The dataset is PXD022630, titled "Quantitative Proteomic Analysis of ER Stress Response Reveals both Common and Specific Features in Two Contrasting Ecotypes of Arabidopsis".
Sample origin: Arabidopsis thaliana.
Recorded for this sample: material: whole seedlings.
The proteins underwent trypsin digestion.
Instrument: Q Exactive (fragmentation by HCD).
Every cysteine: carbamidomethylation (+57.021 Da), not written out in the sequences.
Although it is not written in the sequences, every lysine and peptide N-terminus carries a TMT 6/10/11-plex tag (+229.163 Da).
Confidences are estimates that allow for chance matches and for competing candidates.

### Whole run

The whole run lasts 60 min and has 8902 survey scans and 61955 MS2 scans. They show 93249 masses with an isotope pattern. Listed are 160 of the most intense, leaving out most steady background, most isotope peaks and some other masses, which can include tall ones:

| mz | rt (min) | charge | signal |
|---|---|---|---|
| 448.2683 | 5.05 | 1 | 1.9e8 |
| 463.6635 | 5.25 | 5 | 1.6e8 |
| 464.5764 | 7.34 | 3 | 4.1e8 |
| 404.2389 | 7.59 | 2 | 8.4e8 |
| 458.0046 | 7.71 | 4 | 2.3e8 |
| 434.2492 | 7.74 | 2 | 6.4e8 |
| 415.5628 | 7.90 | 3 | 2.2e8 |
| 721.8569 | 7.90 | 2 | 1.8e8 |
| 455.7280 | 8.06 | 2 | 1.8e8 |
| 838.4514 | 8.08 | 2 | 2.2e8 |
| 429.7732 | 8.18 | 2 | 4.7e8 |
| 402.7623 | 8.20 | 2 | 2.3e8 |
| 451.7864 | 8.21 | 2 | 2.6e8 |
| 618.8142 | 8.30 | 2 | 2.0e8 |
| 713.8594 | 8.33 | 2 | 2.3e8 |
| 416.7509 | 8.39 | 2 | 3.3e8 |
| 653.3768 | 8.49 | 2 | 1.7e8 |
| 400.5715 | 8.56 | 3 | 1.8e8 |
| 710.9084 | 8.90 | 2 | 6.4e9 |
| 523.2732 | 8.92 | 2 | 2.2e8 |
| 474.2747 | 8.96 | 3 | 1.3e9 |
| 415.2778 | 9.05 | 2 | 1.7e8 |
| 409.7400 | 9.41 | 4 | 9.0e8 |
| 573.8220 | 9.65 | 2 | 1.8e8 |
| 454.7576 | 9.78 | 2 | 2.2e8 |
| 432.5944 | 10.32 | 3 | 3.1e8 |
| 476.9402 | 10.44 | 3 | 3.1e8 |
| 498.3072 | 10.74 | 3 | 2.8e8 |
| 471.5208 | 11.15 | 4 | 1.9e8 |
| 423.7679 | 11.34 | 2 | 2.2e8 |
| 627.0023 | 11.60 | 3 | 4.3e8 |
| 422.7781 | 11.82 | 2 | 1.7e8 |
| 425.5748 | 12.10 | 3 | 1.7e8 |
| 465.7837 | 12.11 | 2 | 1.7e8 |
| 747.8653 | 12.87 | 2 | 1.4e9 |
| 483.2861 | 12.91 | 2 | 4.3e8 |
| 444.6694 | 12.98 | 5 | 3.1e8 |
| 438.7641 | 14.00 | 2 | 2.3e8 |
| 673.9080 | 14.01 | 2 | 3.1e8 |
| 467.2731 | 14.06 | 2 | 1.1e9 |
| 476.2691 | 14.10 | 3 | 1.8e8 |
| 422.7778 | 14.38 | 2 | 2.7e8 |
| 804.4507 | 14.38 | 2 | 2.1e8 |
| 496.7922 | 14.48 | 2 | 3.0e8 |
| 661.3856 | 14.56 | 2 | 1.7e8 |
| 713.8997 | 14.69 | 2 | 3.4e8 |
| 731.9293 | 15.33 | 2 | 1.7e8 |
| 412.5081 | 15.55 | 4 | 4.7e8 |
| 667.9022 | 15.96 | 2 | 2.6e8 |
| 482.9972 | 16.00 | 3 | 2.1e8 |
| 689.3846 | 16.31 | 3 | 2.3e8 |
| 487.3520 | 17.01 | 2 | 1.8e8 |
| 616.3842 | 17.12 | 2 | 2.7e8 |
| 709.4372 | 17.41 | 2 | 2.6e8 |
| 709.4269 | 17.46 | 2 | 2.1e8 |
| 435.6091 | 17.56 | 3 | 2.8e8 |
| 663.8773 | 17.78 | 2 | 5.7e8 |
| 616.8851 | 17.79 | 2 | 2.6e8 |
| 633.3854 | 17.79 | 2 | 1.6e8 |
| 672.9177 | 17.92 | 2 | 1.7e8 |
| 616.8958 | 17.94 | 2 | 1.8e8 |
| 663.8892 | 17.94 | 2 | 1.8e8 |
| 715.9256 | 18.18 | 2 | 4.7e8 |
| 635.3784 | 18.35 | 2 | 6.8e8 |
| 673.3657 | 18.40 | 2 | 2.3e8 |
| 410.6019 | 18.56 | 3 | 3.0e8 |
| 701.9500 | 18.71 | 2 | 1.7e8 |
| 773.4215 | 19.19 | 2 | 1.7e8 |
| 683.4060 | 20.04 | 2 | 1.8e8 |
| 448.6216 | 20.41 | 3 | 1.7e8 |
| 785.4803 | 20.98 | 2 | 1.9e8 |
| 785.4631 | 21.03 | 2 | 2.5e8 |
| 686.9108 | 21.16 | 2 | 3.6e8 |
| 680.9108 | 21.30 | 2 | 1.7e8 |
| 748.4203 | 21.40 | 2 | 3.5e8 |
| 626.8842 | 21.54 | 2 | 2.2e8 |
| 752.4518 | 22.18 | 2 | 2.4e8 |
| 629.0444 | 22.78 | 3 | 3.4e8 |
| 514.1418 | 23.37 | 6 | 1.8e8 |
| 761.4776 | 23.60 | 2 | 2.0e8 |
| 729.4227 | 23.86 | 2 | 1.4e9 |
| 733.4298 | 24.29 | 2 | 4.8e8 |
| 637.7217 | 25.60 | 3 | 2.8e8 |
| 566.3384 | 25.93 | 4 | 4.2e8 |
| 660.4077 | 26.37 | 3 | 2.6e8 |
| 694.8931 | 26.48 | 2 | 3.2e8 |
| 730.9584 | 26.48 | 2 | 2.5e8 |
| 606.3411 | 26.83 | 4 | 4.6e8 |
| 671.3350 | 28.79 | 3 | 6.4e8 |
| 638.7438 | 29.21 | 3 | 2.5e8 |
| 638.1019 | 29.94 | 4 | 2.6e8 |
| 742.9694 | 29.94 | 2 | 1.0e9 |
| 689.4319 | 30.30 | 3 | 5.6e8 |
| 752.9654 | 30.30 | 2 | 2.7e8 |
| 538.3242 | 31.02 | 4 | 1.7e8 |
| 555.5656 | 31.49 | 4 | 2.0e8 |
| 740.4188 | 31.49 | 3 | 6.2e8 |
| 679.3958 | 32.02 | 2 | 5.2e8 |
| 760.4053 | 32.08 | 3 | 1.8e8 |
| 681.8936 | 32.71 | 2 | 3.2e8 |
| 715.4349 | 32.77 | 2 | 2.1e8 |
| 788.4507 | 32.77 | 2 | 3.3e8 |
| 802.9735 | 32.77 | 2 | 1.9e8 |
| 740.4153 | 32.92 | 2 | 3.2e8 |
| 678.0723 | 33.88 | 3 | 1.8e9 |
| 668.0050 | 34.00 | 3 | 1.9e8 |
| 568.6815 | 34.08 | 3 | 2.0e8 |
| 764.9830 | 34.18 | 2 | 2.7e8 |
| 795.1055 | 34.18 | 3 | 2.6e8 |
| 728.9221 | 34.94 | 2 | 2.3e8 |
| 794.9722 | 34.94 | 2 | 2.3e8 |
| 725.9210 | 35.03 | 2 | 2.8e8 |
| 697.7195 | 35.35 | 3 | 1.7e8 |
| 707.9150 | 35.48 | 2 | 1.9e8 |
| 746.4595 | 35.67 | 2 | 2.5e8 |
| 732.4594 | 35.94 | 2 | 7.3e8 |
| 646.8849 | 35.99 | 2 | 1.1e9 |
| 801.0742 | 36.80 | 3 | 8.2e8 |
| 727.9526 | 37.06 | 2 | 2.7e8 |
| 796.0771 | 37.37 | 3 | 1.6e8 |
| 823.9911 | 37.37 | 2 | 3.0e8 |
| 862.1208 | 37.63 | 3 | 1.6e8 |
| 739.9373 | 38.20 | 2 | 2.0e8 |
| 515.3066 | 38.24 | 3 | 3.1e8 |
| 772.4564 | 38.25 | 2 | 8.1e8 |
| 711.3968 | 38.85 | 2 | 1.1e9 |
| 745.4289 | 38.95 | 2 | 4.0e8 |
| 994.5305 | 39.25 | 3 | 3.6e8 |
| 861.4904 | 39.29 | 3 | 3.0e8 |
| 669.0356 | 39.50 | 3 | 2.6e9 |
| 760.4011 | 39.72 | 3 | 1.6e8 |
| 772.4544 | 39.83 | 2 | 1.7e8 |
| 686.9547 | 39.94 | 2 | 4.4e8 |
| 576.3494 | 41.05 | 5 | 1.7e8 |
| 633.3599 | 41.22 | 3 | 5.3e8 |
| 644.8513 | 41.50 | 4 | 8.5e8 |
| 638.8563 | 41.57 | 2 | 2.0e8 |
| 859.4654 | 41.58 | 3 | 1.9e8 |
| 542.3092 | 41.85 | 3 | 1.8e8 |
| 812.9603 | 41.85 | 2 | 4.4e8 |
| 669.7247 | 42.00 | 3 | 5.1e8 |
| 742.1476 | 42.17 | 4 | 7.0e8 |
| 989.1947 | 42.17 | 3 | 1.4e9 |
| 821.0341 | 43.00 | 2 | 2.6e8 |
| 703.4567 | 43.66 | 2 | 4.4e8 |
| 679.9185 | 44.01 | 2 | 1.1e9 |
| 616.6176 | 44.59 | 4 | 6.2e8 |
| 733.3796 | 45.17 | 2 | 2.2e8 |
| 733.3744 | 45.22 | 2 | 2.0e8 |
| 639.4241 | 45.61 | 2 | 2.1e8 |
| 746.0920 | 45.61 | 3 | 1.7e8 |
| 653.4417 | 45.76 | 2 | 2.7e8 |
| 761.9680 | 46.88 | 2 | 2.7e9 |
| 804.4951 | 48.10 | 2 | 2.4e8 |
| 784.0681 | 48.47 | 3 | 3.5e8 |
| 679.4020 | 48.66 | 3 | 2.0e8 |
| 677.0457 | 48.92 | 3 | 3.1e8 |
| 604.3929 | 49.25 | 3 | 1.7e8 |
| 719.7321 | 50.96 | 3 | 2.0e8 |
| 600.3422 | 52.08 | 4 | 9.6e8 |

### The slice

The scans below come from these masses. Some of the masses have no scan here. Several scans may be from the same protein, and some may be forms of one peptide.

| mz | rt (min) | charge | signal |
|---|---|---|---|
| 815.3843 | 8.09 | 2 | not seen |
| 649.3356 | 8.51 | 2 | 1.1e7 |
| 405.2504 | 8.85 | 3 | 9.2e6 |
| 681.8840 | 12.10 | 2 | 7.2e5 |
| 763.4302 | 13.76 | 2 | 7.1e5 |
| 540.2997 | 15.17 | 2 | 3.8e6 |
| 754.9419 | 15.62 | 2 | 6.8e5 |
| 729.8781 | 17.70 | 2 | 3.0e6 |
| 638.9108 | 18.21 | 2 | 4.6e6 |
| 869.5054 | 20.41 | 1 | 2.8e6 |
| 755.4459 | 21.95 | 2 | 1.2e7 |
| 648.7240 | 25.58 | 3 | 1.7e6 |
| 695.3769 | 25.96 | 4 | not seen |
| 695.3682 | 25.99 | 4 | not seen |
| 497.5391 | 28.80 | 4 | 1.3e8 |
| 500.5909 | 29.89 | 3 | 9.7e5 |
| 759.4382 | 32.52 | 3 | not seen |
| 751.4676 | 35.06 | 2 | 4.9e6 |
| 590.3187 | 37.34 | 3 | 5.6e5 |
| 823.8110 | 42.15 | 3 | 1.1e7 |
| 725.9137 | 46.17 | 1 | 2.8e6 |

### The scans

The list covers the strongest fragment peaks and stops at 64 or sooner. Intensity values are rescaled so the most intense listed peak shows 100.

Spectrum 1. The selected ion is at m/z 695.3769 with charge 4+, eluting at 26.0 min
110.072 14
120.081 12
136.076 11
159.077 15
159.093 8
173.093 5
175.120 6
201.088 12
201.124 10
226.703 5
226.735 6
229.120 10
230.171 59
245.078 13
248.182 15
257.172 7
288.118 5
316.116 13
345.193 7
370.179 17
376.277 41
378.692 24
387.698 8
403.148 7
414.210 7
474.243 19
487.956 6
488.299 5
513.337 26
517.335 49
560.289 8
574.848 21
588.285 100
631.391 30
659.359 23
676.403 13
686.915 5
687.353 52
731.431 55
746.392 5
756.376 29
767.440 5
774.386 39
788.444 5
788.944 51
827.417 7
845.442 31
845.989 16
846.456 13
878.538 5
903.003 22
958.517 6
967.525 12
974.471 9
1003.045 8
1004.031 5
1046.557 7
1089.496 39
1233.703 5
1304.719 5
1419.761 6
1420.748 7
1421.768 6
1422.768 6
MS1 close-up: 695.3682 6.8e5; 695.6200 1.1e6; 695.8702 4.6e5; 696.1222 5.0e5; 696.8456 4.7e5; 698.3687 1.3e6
Assigned peaks: 376.277 (y1), 513.337 (y2), 257.172 (y2(2+)), 676.403 (y3), 517.335 (y4(2+)), 574.848 (y5(2+)), 631.391 (y6(2+)), 731.431 (y8(2+)), 487.956 (y8(3+)), 788.944 (y9(2+)), 903.003 (y11(2+)), 967.525 (y12(2+)), 1003.045 (y13(2+)), 1046.557 (y14(2+)), 474.243 (b2), 588.285 (b3), 687.353 (b4), 774.386 (b5), 974.471 (b7), 1089.496 (b8), 958.517 (y12-H2O(2+)), 756.376 (b5-H2O), 827.417 (b6-H2O), 560.289 (a3), 659.359 (a4), 746.392 (a5), 159.077 (int. SA), 173.093 (int. AE-CO), 201.088 (int. AE), 201.124 (int. DL-CO), 229.120 (int. DL), 245.078 (int. ED), 288.118 (int. SAE), 316.116 (int. AED), 403.148 (int. SAED), 110.072 (Imm-H), 136.076 (Imm-Y), 230.171 (cleaved tag), 488.299 (y8(3+) isotope)
ID: DENVSAEDLDAELDKYHK
Assignment confidence: 0.99

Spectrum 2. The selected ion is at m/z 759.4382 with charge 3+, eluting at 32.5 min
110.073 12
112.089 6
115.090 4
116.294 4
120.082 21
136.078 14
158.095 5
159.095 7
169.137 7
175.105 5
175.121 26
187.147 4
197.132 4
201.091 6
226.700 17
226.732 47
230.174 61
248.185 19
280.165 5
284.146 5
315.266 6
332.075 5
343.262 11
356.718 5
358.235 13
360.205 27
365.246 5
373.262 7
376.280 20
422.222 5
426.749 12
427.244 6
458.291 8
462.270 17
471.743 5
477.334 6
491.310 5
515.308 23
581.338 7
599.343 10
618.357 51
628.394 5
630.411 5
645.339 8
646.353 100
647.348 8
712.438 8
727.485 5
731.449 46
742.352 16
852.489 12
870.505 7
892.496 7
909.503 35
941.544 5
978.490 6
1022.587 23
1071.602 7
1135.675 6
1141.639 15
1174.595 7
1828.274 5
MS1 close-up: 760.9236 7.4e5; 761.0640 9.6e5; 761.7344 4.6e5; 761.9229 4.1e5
Assigned peaks: 175.121 (y1), 373.262 (y3), 852.489 (y8), 426.749 (y8(2+)), 909.503 (y9), 1022.587 (y10), 1135.675 (y11), 358.235 (b1), 599.343 (b4), 712.438 (b5), 870.505 (b7), 941.544 (b8), 1141.639 (b10), 158.095 (y1-NH3), 892.496 (y9-NH3), 581.338 (b4-H2O), 110.073 (Imm-H), 112.089 (Imm-R-NH3), 230.174 (cleaved tag), 427.244 (y8(2+) isotope)
ID: QPGSIGTAEAILGGGHIDVVR
Assignment confidence: 0.99

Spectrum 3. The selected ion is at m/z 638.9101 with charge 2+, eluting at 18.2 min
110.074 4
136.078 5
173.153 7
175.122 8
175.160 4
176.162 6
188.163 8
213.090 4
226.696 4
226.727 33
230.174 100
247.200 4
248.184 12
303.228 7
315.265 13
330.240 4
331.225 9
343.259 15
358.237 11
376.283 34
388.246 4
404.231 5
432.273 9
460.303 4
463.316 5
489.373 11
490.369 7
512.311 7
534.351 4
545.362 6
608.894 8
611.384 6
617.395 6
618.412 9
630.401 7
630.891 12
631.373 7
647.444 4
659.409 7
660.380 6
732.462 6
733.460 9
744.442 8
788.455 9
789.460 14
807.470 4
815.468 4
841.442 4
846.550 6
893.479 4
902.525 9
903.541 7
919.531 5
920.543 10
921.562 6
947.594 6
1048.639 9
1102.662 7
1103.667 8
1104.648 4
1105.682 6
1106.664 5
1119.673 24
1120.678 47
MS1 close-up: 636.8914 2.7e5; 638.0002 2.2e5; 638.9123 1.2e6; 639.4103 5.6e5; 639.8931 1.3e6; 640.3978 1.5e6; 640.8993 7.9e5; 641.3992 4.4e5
Assigned peaks: 376.283 (y1), 489.373 (y2), 618.412 (y3), 732.462 (y4), 331.225 (b1), 432.273 (b2), 545.362 (b3), 659.409 (b4), 788.455 (b5), 303.228 (a1), 630.401 (parent-NH3(2+)), 230.174 (cleaved tag), 490.369 (y2 isotope)
ID: TTLNELK
Assignment confidence: 0.99

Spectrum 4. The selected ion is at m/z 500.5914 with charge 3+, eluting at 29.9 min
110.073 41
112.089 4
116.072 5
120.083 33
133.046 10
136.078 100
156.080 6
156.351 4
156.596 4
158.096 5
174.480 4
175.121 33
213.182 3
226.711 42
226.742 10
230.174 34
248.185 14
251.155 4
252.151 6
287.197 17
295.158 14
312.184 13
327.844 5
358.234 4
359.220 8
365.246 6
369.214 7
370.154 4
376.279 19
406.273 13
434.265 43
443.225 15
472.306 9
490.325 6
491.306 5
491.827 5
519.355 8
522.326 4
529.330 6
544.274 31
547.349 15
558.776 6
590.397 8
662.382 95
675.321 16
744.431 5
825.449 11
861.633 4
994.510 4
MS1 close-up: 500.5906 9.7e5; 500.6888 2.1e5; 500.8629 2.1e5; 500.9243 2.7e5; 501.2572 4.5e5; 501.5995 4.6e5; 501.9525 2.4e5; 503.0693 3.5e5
Assigned peaks: 175.121 (y1), 312.184 (y2), 156.596 (y2(2+)), 443.225 (y3), 544.274 (y4), 675.321 (y5), 287.197 (b1), 434.265 (b2), 547.349 (b3), 662.382 (b4), 825.449 (b5), 158.096 (y1-NH3), 295.158 (y2-NH3), 406.273 (a2), 519.355 (a3), 110.073 (Imm-H), 112.089 (Imm-R-NH3), 120.083 (Imm-F), 136.078 (Imm-Y), 230.174 (cleaved tag)
ID: GFLDYMTMHR
Assignment confidence: 0.99

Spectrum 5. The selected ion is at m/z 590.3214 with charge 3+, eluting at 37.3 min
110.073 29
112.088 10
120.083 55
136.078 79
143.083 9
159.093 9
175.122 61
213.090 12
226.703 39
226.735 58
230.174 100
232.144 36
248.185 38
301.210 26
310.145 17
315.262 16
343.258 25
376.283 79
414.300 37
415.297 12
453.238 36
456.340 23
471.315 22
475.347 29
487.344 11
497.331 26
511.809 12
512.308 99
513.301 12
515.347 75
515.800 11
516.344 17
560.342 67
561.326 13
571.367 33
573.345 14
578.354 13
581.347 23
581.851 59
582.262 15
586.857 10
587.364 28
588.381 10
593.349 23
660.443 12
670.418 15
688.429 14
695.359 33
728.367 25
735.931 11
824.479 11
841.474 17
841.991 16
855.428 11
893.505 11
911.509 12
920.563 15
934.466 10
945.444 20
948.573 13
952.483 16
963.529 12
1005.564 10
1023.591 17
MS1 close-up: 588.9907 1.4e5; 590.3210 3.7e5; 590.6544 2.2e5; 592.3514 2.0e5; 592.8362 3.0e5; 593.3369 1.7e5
Assigned peaks: 175.122 (y1), 453.238 (y3), 582.262 (y4), 695.359 (y5), 945.444 (y7), 301.210 (b1), 414.300 (b2), 515.347 (b3), 824.479 (b6), 911.509 (b7), 497.331 (b3-H2O), 893.505 (b7-H2O), 487.344 (a3), 310.145 (int. PPD), 112.088 (Imm-R-NH3), 120.083 (Imm-F), 136.078 (Imm-Y), 230.174 (cleaved tag), 415.297 (b2 isotope), 516.344 (b3 isotope)
ID: AITPPDSYIEFMR
Assignment confidence: 0.99

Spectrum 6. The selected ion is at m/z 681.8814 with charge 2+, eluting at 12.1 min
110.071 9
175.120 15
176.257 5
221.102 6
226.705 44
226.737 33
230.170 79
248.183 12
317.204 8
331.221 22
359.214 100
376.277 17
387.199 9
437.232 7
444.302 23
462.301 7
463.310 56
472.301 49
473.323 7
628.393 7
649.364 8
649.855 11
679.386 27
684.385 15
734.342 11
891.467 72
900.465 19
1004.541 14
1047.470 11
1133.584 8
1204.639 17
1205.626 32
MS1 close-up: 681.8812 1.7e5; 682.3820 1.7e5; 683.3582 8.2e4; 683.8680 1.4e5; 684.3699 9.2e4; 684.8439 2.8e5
Assigned peaks: 376.277 (y1), 463.310 (y2), 679.386 (y4), 891.467 (y6), 1004.541 (y7), 359.214 (b1), 472.301 (b2), 684.385 (b4), 900.465 (b6), 437.232 (y6-H2O(2+)), 331.221 (a1), 444.302 (a2), 230.170 (cleaved tag)
ID: EIPDTDSK
Assignment confidence: 0.90

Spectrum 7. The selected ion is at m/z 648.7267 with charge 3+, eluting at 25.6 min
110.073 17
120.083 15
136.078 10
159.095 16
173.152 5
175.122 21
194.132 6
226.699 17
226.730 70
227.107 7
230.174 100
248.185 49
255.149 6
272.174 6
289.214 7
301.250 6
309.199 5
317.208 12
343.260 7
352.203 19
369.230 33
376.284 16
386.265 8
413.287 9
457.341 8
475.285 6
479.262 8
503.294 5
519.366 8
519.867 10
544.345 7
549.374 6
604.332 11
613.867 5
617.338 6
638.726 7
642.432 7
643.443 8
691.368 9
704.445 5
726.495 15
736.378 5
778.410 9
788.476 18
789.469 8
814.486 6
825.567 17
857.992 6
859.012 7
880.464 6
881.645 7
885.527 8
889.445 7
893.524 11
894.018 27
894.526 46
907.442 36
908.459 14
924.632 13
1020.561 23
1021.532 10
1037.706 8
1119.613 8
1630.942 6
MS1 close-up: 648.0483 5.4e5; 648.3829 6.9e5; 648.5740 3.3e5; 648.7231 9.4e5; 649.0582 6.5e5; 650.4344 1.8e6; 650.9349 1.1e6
Assigned peaks: 175.122 (y1), 272.174 (y2), 369.230 (y3), 726.495 (y4), 825.567 (y5), 413.287 (y5(2+)), 924.632 (y6), 1037.706 (y7), 519.366 (y7(2+)), 814.486 (y12(2+)), 317.208 (b1), 503.294 (b2), 604.332 (b3), 691.368 (b4), 778.410 (b5), 907.442 (b6), 1020.561 (b7), 1119.613 (b8), 788.476 (b10(2+)), 885.527 (b12(2+)), 255.149 (y2-NH3), 352.203 (y3-NH3), 889.445 (b6-H2O), 289.214 (a1), 475.285 (a2), 159.095 (Imm-W), 230.174 (cleaved tag), 519.867 (y7(2+) isotope), 908.459 (b6 isotope)
ID: SWTSSELVVKPPR
Assignment confidence: 0.99

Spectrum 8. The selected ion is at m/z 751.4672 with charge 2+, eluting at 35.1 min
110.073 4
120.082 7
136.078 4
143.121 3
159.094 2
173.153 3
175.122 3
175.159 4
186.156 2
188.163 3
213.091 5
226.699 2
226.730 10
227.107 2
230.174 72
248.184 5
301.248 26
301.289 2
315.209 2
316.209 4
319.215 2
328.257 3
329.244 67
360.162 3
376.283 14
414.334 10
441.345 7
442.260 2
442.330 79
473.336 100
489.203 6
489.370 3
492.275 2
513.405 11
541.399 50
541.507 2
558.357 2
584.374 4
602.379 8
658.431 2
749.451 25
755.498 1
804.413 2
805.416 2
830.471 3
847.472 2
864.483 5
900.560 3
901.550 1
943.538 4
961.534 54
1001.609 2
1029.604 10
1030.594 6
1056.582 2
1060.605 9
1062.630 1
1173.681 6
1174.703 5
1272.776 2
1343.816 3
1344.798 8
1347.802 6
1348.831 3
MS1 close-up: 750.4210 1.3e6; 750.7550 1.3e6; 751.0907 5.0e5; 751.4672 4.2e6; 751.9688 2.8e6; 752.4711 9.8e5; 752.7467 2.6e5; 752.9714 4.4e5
Assigned peaks: 376.283 (y1), 473.336 (y2), 602.379 (y3), 749.451 (y4), 864.483 (y5), 961.534 (y6), 1060.605 (y7), 1173.681 (y8), 329.244 (b1), 442.330 (b2), 541.399 (b3), 900.560 (b6), 1029.604 (b7), 584.374 (y3-H2O), 301.248 (a1), 414.334 (a2), 513.405 (a3), 1001.609 (a7), 213.091 (int. PD), 227.107 (int. EP), 360.162 (int. PDF), 489.203 (int. PDFE), 120.082 (Imm-F), 230.174 (cleaved tag), 901.550 (b6 isotope), 1030.594 (b7 isotope), 1174.703 (y8 isotope)
ID: VIVPDFEPK
Assignment confidence: 0.99

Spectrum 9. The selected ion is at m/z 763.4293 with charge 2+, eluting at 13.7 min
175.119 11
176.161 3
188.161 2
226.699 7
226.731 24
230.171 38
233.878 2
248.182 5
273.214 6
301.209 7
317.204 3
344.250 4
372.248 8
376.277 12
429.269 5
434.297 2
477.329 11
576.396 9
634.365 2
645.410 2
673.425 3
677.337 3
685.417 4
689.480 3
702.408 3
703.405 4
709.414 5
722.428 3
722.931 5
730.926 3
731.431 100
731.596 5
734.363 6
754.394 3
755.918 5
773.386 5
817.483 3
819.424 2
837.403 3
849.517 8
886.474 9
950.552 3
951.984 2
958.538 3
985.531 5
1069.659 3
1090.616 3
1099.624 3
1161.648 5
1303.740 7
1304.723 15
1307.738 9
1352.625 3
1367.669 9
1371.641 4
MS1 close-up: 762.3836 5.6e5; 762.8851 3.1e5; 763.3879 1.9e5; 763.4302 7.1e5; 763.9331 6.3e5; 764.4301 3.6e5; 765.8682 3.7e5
Assigned peaks: 376.277 (y1), 477.329 (y2), 576.396 (y3), 689.480 (y4), 849.517 (y5), 950.552 (y6), 301.209 (b1), 372.248 (b2), 429.269 (b3), 1090.616 (y8-CH4SO), 1161.648 (y9-CH4SO), 773.386 (b6-CH4SO), 886.474 (b7-CH4SO), 985.531 (b8-CH4SO), 273.214 (a1), 344.250 (a2), 731.431 (parent-CH4SO(2+)), 230.171 (cleaved tag)
ID: AAGM(+15.99)TCIVTK
Assignment confidence: 0.90

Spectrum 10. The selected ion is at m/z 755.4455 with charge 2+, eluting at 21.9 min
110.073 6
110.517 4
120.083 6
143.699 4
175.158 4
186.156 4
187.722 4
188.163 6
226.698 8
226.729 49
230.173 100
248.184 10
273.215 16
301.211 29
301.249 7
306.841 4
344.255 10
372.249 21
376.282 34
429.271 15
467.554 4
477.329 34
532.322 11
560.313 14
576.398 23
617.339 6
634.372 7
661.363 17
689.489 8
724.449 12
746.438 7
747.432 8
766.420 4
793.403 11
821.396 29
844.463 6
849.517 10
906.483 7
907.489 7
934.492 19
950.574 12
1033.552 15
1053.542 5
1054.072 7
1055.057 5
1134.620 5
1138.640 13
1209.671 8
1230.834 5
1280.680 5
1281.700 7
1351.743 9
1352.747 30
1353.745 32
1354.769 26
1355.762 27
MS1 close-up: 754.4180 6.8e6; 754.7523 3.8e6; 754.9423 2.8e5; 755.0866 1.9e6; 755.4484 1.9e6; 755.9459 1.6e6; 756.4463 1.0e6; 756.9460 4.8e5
Relative to scan 9, the neutral mass is about 15.97 Da lighter. Shared peaks include scan 9's b1, b2, b3, y1, y2, y3, y4 and y5.
Assigned peaks: 376.282 (y1), 477.329 (y2), 576.398 (y3), 689.489 (y4), 849.517 (y5), 950.574 (y6), 1138.640 (y8), 1209.671 (y9), 301.211 (b1), 372.249 (b2), 429.271 (b3), 560.313 (b4), 661.363 (b5), 821.396 (b6), 934.492 (b7), 1033.552 (b8), 273.215 (a1), 344.255 (a2), 532.322 (a4), 793.403 (a6), 906.483 (a7), 746.438 (parent-H2O(2+)), 230.173 (cleaved tag), 907.489 (a7 isotope)
ID: AAGMTCIVTK
Assignment confidence: 0.99

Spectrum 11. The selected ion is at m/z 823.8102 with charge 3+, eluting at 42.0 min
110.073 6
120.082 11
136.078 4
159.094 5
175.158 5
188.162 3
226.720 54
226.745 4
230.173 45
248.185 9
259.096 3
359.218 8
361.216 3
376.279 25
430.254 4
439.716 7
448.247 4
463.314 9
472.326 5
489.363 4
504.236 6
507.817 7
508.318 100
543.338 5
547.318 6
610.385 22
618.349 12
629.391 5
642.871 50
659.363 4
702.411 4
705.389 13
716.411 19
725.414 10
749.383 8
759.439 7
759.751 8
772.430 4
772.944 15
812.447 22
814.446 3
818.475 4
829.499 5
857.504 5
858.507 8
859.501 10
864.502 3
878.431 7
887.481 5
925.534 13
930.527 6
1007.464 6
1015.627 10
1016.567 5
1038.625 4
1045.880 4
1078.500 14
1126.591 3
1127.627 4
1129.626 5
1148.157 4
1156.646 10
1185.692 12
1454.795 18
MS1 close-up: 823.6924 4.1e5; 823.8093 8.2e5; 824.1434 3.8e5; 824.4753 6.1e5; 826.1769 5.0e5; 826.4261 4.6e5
Assigned peaks: 376.279 (y1), 463.314 (y2), 610.385 (y3), 725.414 (y4), 812.447 (y5), 925.534 (y6), 1038.625 (y7), 1185.692 (y8), 1454.795 (y11), 359.218 (b1), 430.254 (b2), 543.338 (b3), 1015.627 (b5), 508.318 (b5(2+)), 642.871 (b8(2+)), 716.411 (b9(2+)), 772.944 (b10(2+)), 829.499 (b11(2+)), 930.527 (b13(2+)), 864.502 (b12-NH3(2+)), 120.082 (Imm-F), 230.173 (cleaved tag)
ID: EALKDPGDFLLSDFSK
Assignment confidence: 0.99

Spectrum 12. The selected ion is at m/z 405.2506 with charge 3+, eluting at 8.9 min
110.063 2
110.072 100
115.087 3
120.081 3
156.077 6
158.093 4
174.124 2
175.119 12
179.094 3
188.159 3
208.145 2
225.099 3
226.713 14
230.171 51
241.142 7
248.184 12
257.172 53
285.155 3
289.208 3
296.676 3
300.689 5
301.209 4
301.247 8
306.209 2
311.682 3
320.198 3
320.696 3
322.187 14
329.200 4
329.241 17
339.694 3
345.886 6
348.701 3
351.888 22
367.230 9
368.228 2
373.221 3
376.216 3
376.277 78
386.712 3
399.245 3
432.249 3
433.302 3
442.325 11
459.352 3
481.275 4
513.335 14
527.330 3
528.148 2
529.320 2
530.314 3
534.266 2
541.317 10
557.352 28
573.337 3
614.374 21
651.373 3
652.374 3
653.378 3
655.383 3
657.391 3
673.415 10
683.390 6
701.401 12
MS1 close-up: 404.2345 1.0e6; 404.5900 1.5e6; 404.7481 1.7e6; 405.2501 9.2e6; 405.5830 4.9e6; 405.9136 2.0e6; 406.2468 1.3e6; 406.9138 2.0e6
Assigned peaks: 376.277 (y1), 513.335 (y2), 257.172 (y2(2+)), 300.689 (y3(2+)), 657.391 (y4), 329.200 (y4(2+)), 386.712 (y5(2+)), 329.241 (b1), 442.325 (b2), 557.352 (b3), 614.374 (b4), 701.401 (b5), 320.198 (y4-H2O(2+)), 683.390 (b5-H2O), 301.247 (a1), 673.415 (a5), 399.245 (parent-H2O(3+)), 225.099 (int. SH), 110.072 (Imm-H), 230.171 (cleaved tag)
ID: VLDGSHK
Assignment confidence: 0.99

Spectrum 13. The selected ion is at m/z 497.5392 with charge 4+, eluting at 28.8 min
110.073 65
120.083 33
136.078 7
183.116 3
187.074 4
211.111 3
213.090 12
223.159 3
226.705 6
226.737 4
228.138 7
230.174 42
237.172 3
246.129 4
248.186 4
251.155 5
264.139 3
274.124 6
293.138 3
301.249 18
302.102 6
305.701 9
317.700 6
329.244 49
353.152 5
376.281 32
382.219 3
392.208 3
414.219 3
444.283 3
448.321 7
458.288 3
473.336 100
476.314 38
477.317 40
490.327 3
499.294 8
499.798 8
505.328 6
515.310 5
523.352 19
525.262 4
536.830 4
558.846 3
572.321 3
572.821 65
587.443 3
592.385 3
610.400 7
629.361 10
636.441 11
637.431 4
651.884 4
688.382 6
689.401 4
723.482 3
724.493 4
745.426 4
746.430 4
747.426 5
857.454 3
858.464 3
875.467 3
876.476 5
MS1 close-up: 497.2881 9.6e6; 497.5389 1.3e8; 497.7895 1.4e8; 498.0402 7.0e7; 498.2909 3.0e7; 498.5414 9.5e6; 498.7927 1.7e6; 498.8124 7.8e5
Assigned peaks: -
ID: no confident match

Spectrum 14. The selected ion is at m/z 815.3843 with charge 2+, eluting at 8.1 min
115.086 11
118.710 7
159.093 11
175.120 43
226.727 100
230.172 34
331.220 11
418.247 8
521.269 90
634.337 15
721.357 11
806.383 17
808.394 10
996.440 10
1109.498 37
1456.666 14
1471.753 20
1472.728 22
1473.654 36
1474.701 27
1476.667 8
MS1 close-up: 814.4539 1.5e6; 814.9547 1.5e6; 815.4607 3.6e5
Assigned peaks: 175.120 (y1), 521.269 (y5), 996.440 (y9), 331.220 (b1), 418.247 (b2), 634.337 (b4), 721.357 (b5), 808.394 (b6), 1109.498 (b8), 806.383 (parent-H2O(2+)), 159.093 (Imm-W), 230.172 (cleaved tag)
ID: TSSESSWDGSTTR
Assignment confidence: 0.90

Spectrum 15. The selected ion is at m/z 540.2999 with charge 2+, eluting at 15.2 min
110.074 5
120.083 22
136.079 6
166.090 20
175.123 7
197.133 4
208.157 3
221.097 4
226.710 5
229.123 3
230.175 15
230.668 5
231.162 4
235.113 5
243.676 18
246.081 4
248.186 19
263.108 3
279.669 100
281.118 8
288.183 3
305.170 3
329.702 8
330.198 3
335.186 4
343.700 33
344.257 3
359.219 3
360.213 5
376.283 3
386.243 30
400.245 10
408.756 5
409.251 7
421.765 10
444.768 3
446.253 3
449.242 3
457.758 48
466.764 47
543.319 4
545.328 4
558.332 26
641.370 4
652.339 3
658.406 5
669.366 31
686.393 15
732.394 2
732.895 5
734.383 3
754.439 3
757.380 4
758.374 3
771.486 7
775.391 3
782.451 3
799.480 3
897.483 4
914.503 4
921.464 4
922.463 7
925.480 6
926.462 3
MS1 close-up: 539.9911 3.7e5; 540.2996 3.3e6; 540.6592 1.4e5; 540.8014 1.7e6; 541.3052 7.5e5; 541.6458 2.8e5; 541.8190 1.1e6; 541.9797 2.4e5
Assigned peaks: 166.090 (y1), 281.118 (y2), 558.332 (b3), 686.393 (b4), 343.700 (b4(2+)), 799.480 (b5), 400.245 (b5(2+)), 914.503 (b6), 457.758 (b6(2+)), 263.108 (y2-H2O), 669.366 (b4-NH3), 335.186 (b4-NH3(2+)), 782.451 (b5-NH3), 897.483 (b6-NH3), 449.242 (b6-NH3(2+)), 658.406 (a4), 771.486 (a5), 120.083 (Imm-F), 230.175 (cleaved tag)
ID: RGDQLDF
Assignment confidence: 0.95

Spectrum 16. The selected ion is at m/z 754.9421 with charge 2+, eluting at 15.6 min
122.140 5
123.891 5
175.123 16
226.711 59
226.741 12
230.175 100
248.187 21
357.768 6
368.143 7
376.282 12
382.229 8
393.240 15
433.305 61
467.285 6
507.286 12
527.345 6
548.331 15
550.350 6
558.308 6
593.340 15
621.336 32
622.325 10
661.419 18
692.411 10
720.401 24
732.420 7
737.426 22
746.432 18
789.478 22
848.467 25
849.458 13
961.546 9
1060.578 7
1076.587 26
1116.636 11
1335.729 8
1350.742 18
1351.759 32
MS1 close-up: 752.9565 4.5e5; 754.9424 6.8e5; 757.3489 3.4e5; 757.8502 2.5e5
Assigned peaks: 376.282 (y1), 433.305 (y2), 548.331 (y3), 661.419 (y4), 789.478 (y5), 1116.636 (y8), 393.240 (b1), 507.286 (b2), 621.336 (b3), 720.401 (b4), 848.467 (b5), 961.546 (b6), 1076.587 (b7), 593.340 (a3), 692.411 (a4), 746.432 (parent-NH3(2+)), 230.175 (cleaved tag), 849.458 (b5 isotope)
ID: YNNVQLDGK
Assignment confidence: 0.99

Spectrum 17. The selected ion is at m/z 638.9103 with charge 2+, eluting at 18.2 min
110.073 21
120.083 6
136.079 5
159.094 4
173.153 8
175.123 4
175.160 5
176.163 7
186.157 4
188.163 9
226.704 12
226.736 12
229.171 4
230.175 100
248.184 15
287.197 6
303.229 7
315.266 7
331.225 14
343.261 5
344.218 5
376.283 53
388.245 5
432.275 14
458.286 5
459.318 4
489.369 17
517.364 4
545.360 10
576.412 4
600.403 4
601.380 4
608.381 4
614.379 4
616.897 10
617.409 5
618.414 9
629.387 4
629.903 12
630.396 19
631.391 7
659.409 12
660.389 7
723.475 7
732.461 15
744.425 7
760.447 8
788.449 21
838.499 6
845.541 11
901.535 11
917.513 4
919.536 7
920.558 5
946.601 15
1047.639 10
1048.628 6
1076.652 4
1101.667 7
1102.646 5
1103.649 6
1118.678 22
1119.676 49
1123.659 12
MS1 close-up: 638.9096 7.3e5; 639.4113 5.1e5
Same precursor as scan 3 and at about the same time. The peaks in common include scan 3's b2, b3, b4, b5, y1, y2, y3 and y4.
Assigned peaks: 376.283 (y1), 489.369 (y2), 618.414 (y3), 732.461 (y4), 845.541 (y5), 946.601 (y6), 331.225 (b1), 432.275 (b2), 545.360 (b3), 659.409 (b4), 788.449 (b5), 901.535 (b6), 600.403 (y3-H2O), 303.229 (a1), 517.364 (a3), 760.447 (a5), 629.903 (parent-H2O(2+)), 630.396 (parent-NH3(2+)), 230.175 (cleaved tag)
ID: TTLNELK
Assignment confidence: 0.99

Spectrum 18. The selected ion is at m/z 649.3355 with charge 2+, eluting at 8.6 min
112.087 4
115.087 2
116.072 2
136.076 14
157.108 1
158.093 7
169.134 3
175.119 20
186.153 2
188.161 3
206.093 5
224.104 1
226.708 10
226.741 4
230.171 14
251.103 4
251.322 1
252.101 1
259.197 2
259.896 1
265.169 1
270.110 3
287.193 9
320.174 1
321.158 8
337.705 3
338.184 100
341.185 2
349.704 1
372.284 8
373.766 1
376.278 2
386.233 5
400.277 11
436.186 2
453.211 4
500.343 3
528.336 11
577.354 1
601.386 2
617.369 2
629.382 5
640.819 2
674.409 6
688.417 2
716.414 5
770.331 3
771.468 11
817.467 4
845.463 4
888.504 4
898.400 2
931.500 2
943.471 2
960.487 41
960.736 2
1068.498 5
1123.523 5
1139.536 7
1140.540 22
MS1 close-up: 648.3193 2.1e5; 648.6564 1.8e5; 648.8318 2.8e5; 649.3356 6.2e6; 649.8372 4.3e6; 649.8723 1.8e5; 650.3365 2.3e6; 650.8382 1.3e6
Assigned peaks: 175.119 (y1), 338.184 (y2), 453.211 (y3), 770.331 (y6), 898.400 (y7), 287.193 (b1), 400.277 (b2), 528.336 (b3), 629.382 (b4), 716.414 (b5), 845.463 (b6), 960.487 (b7), 157.108 (y1-H2O), 158.093 (y1-NH3), 320.174 (y2-H2O), 321.158 (y2-NH3), 436.186 (y3-NH3), 259.197 (a1), 372.284 (a2), 500.343 (a3), 601.386 (a4), 688.417 (a5), 817.467 (a6), 640.819 (parent-NH3(2+)), 112.087 (Imm-R-NH3), 136.076 (Imm-Y), 230.171 (cleaved tag)
ID: GIQTSEDYR
Assignment confidence: 0.90

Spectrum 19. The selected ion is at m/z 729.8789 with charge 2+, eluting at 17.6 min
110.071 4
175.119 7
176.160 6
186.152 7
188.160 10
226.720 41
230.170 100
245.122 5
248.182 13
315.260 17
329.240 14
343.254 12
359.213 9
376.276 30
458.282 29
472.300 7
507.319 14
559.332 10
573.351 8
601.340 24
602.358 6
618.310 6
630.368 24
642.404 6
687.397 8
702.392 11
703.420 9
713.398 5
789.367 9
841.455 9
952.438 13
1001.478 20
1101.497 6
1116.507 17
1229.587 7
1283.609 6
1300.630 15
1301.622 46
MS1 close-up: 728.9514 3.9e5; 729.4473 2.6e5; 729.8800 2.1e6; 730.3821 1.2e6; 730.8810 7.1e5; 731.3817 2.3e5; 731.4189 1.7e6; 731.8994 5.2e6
Assigned peaks: 376.276 (y1), 507.319 (y2), 841.455 (y6), 1001.478 (y7), 1116.507 (y8), 343.254 (b1), 458.282 (b2), 618.310 (b3), 789.367 (b6), 952.438 (b7), 315.260 (a1), 230.170 (cleaved tag)
ID: LDCGGGYMK
Assignment confidence: 0.90

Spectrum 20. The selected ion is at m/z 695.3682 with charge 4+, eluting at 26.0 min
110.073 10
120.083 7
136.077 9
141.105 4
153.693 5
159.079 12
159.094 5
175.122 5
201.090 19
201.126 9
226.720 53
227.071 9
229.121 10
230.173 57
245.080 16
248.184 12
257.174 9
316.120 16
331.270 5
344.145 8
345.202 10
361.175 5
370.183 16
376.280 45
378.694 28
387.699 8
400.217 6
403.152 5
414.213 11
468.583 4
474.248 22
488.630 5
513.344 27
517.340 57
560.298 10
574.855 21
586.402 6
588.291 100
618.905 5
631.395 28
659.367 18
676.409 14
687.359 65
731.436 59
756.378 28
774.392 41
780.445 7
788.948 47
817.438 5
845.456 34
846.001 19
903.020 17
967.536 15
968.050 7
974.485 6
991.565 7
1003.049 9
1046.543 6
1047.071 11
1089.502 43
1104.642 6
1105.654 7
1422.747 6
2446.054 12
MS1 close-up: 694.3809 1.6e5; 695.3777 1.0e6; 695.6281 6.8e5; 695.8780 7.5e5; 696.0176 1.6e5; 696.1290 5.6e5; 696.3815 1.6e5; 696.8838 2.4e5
The same precursor as scan 1 and at about the same time. Recurring here: that scan's y4(2+), y5(2+), y6(2+), y8(2+), y9(2+), y11(2+), y12(2+) and y13(2+).
Assigned peaks: 376.280 (y1), 513.344 (y2), 257.174 (y2(2+)), 676.409 (y3), 517.340 (y4(2+)), 574.855 (y5(2+)), 631.395 (y6(2+)), 731.436 (y8(2+)), 788.948 (y9(2+)), 903.020 (y11(2+)), 967.536 (y12(2+)), 1003.049 (y13(2+)), 345.202 (b1), 474.248 (b2), 588.291 (b3), 687.359 (b4), 774.392 (b5), 974.485 (b7), 1089.502 (b8), 780.445 (y9-NH3(2+)), 756.378 (b5-H2O), 560.298 (a3), 659.367 (a4), 159.079 (int. SA), 201.090 (int. AE), 201.126 (int. DL-CO), 227.071 (int. ED-H2O), 229.121 (int. DL), 245.080 (int. ED), 316.120 (int. AED), 344.145 (int. DLD), 403.152 (int. SAED), 110.073 (Imm-H), 136.077 (Imm-Y), 230.173 (cleaved tag), 968.050 (y12(2+) isotope)
ID: DENVSAEDLDAELDKYHK
Assignment confidence: 0.90

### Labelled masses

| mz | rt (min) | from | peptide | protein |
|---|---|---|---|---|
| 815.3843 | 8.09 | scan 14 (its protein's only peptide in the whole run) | TSSESSWDGSTTR | F15G16.80 (rests on one peptide) |
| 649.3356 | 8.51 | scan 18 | GIQTSEDYR | CRT2 (or a close relative) |
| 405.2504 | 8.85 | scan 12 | VLDGSHK | UBA2 |
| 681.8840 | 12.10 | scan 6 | EIPDTDSK | CRT2 |
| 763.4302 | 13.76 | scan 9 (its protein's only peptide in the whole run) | AAGM(+15.99)TCIVTK | CBBY (rests on one peptide) |
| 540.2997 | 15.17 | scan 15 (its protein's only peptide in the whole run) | RGDQLDF | petG (rests on one peptide) |
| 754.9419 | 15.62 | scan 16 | YNNVQLDGK | ALY2 |
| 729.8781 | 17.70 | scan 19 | LDCGGGYMK | CRT2 (or a close relative) |
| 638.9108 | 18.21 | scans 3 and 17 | TTLNELK | At3g04930 |
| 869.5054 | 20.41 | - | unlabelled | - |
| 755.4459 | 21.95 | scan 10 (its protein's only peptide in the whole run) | AAGMTCIVTK | CBBY (rests on one peptide) |
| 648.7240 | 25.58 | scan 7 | SWTSSELVVKPPR | GTS1 |
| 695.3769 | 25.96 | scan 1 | DENVSAEDLDAELDKYHK | ALY2 |
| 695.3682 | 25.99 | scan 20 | DENVSAEDLDAELDKYHK | ALY2 |
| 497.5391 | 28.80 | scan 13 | unlabelled | - |
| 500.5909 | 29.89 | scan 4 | GFLDYMTMHR | At3g04930 |
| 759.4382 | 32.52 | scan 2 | QPGSIGTAEAILGGGHIDVVR | GTS1 |
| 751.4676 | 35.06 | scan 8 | VIVPDFEPK | UBA2 |
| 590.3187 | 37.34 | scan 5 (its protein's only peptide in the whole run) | AITPPDSYIEFMR | Uncharacterized protein (A0A178UCA9) (rests on one peptide) |
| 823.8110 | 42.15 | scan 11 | EALKDPGDFLLSDFSK | UBA2 |
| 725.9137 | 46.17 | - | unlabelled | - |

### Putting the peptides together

- Scans 1, 16 and 20: 2 peptides of THO complex subunit 4B (ALY2, Q8L719). These scans cover residues 168-176 and 269-286 of its 292 residues.
- Scans 2 and 7: 2 peptides of WD repeat-containing protein GTS1 (GTS1, Q944S2). These scans cover residues 309-329 and 370-382 of its 392 residues.
- Scans 3, 4 and 17: 2 peptides of Probable transcription factor At3g04930 (At3g04930, Q9CAV7). These scans cover residues 153-162 and 444-450 of its 456 residues.
- Scans 6, 18 and 19: 3 peptides of Calreticulin-2 (CRT2, Q38858). These scans cover residues 68-76, 106-114 and 245-252 of its 424 residues. 2 of the peptides could also come from a close relative.
- Scans 8, 11 and 12: 3 peptides of Ubiquitin-activating enzyme E1 2 (UBA2, P92974). These scans cover residues 331-346, 819-827 and 940-946 of its 1077 residues.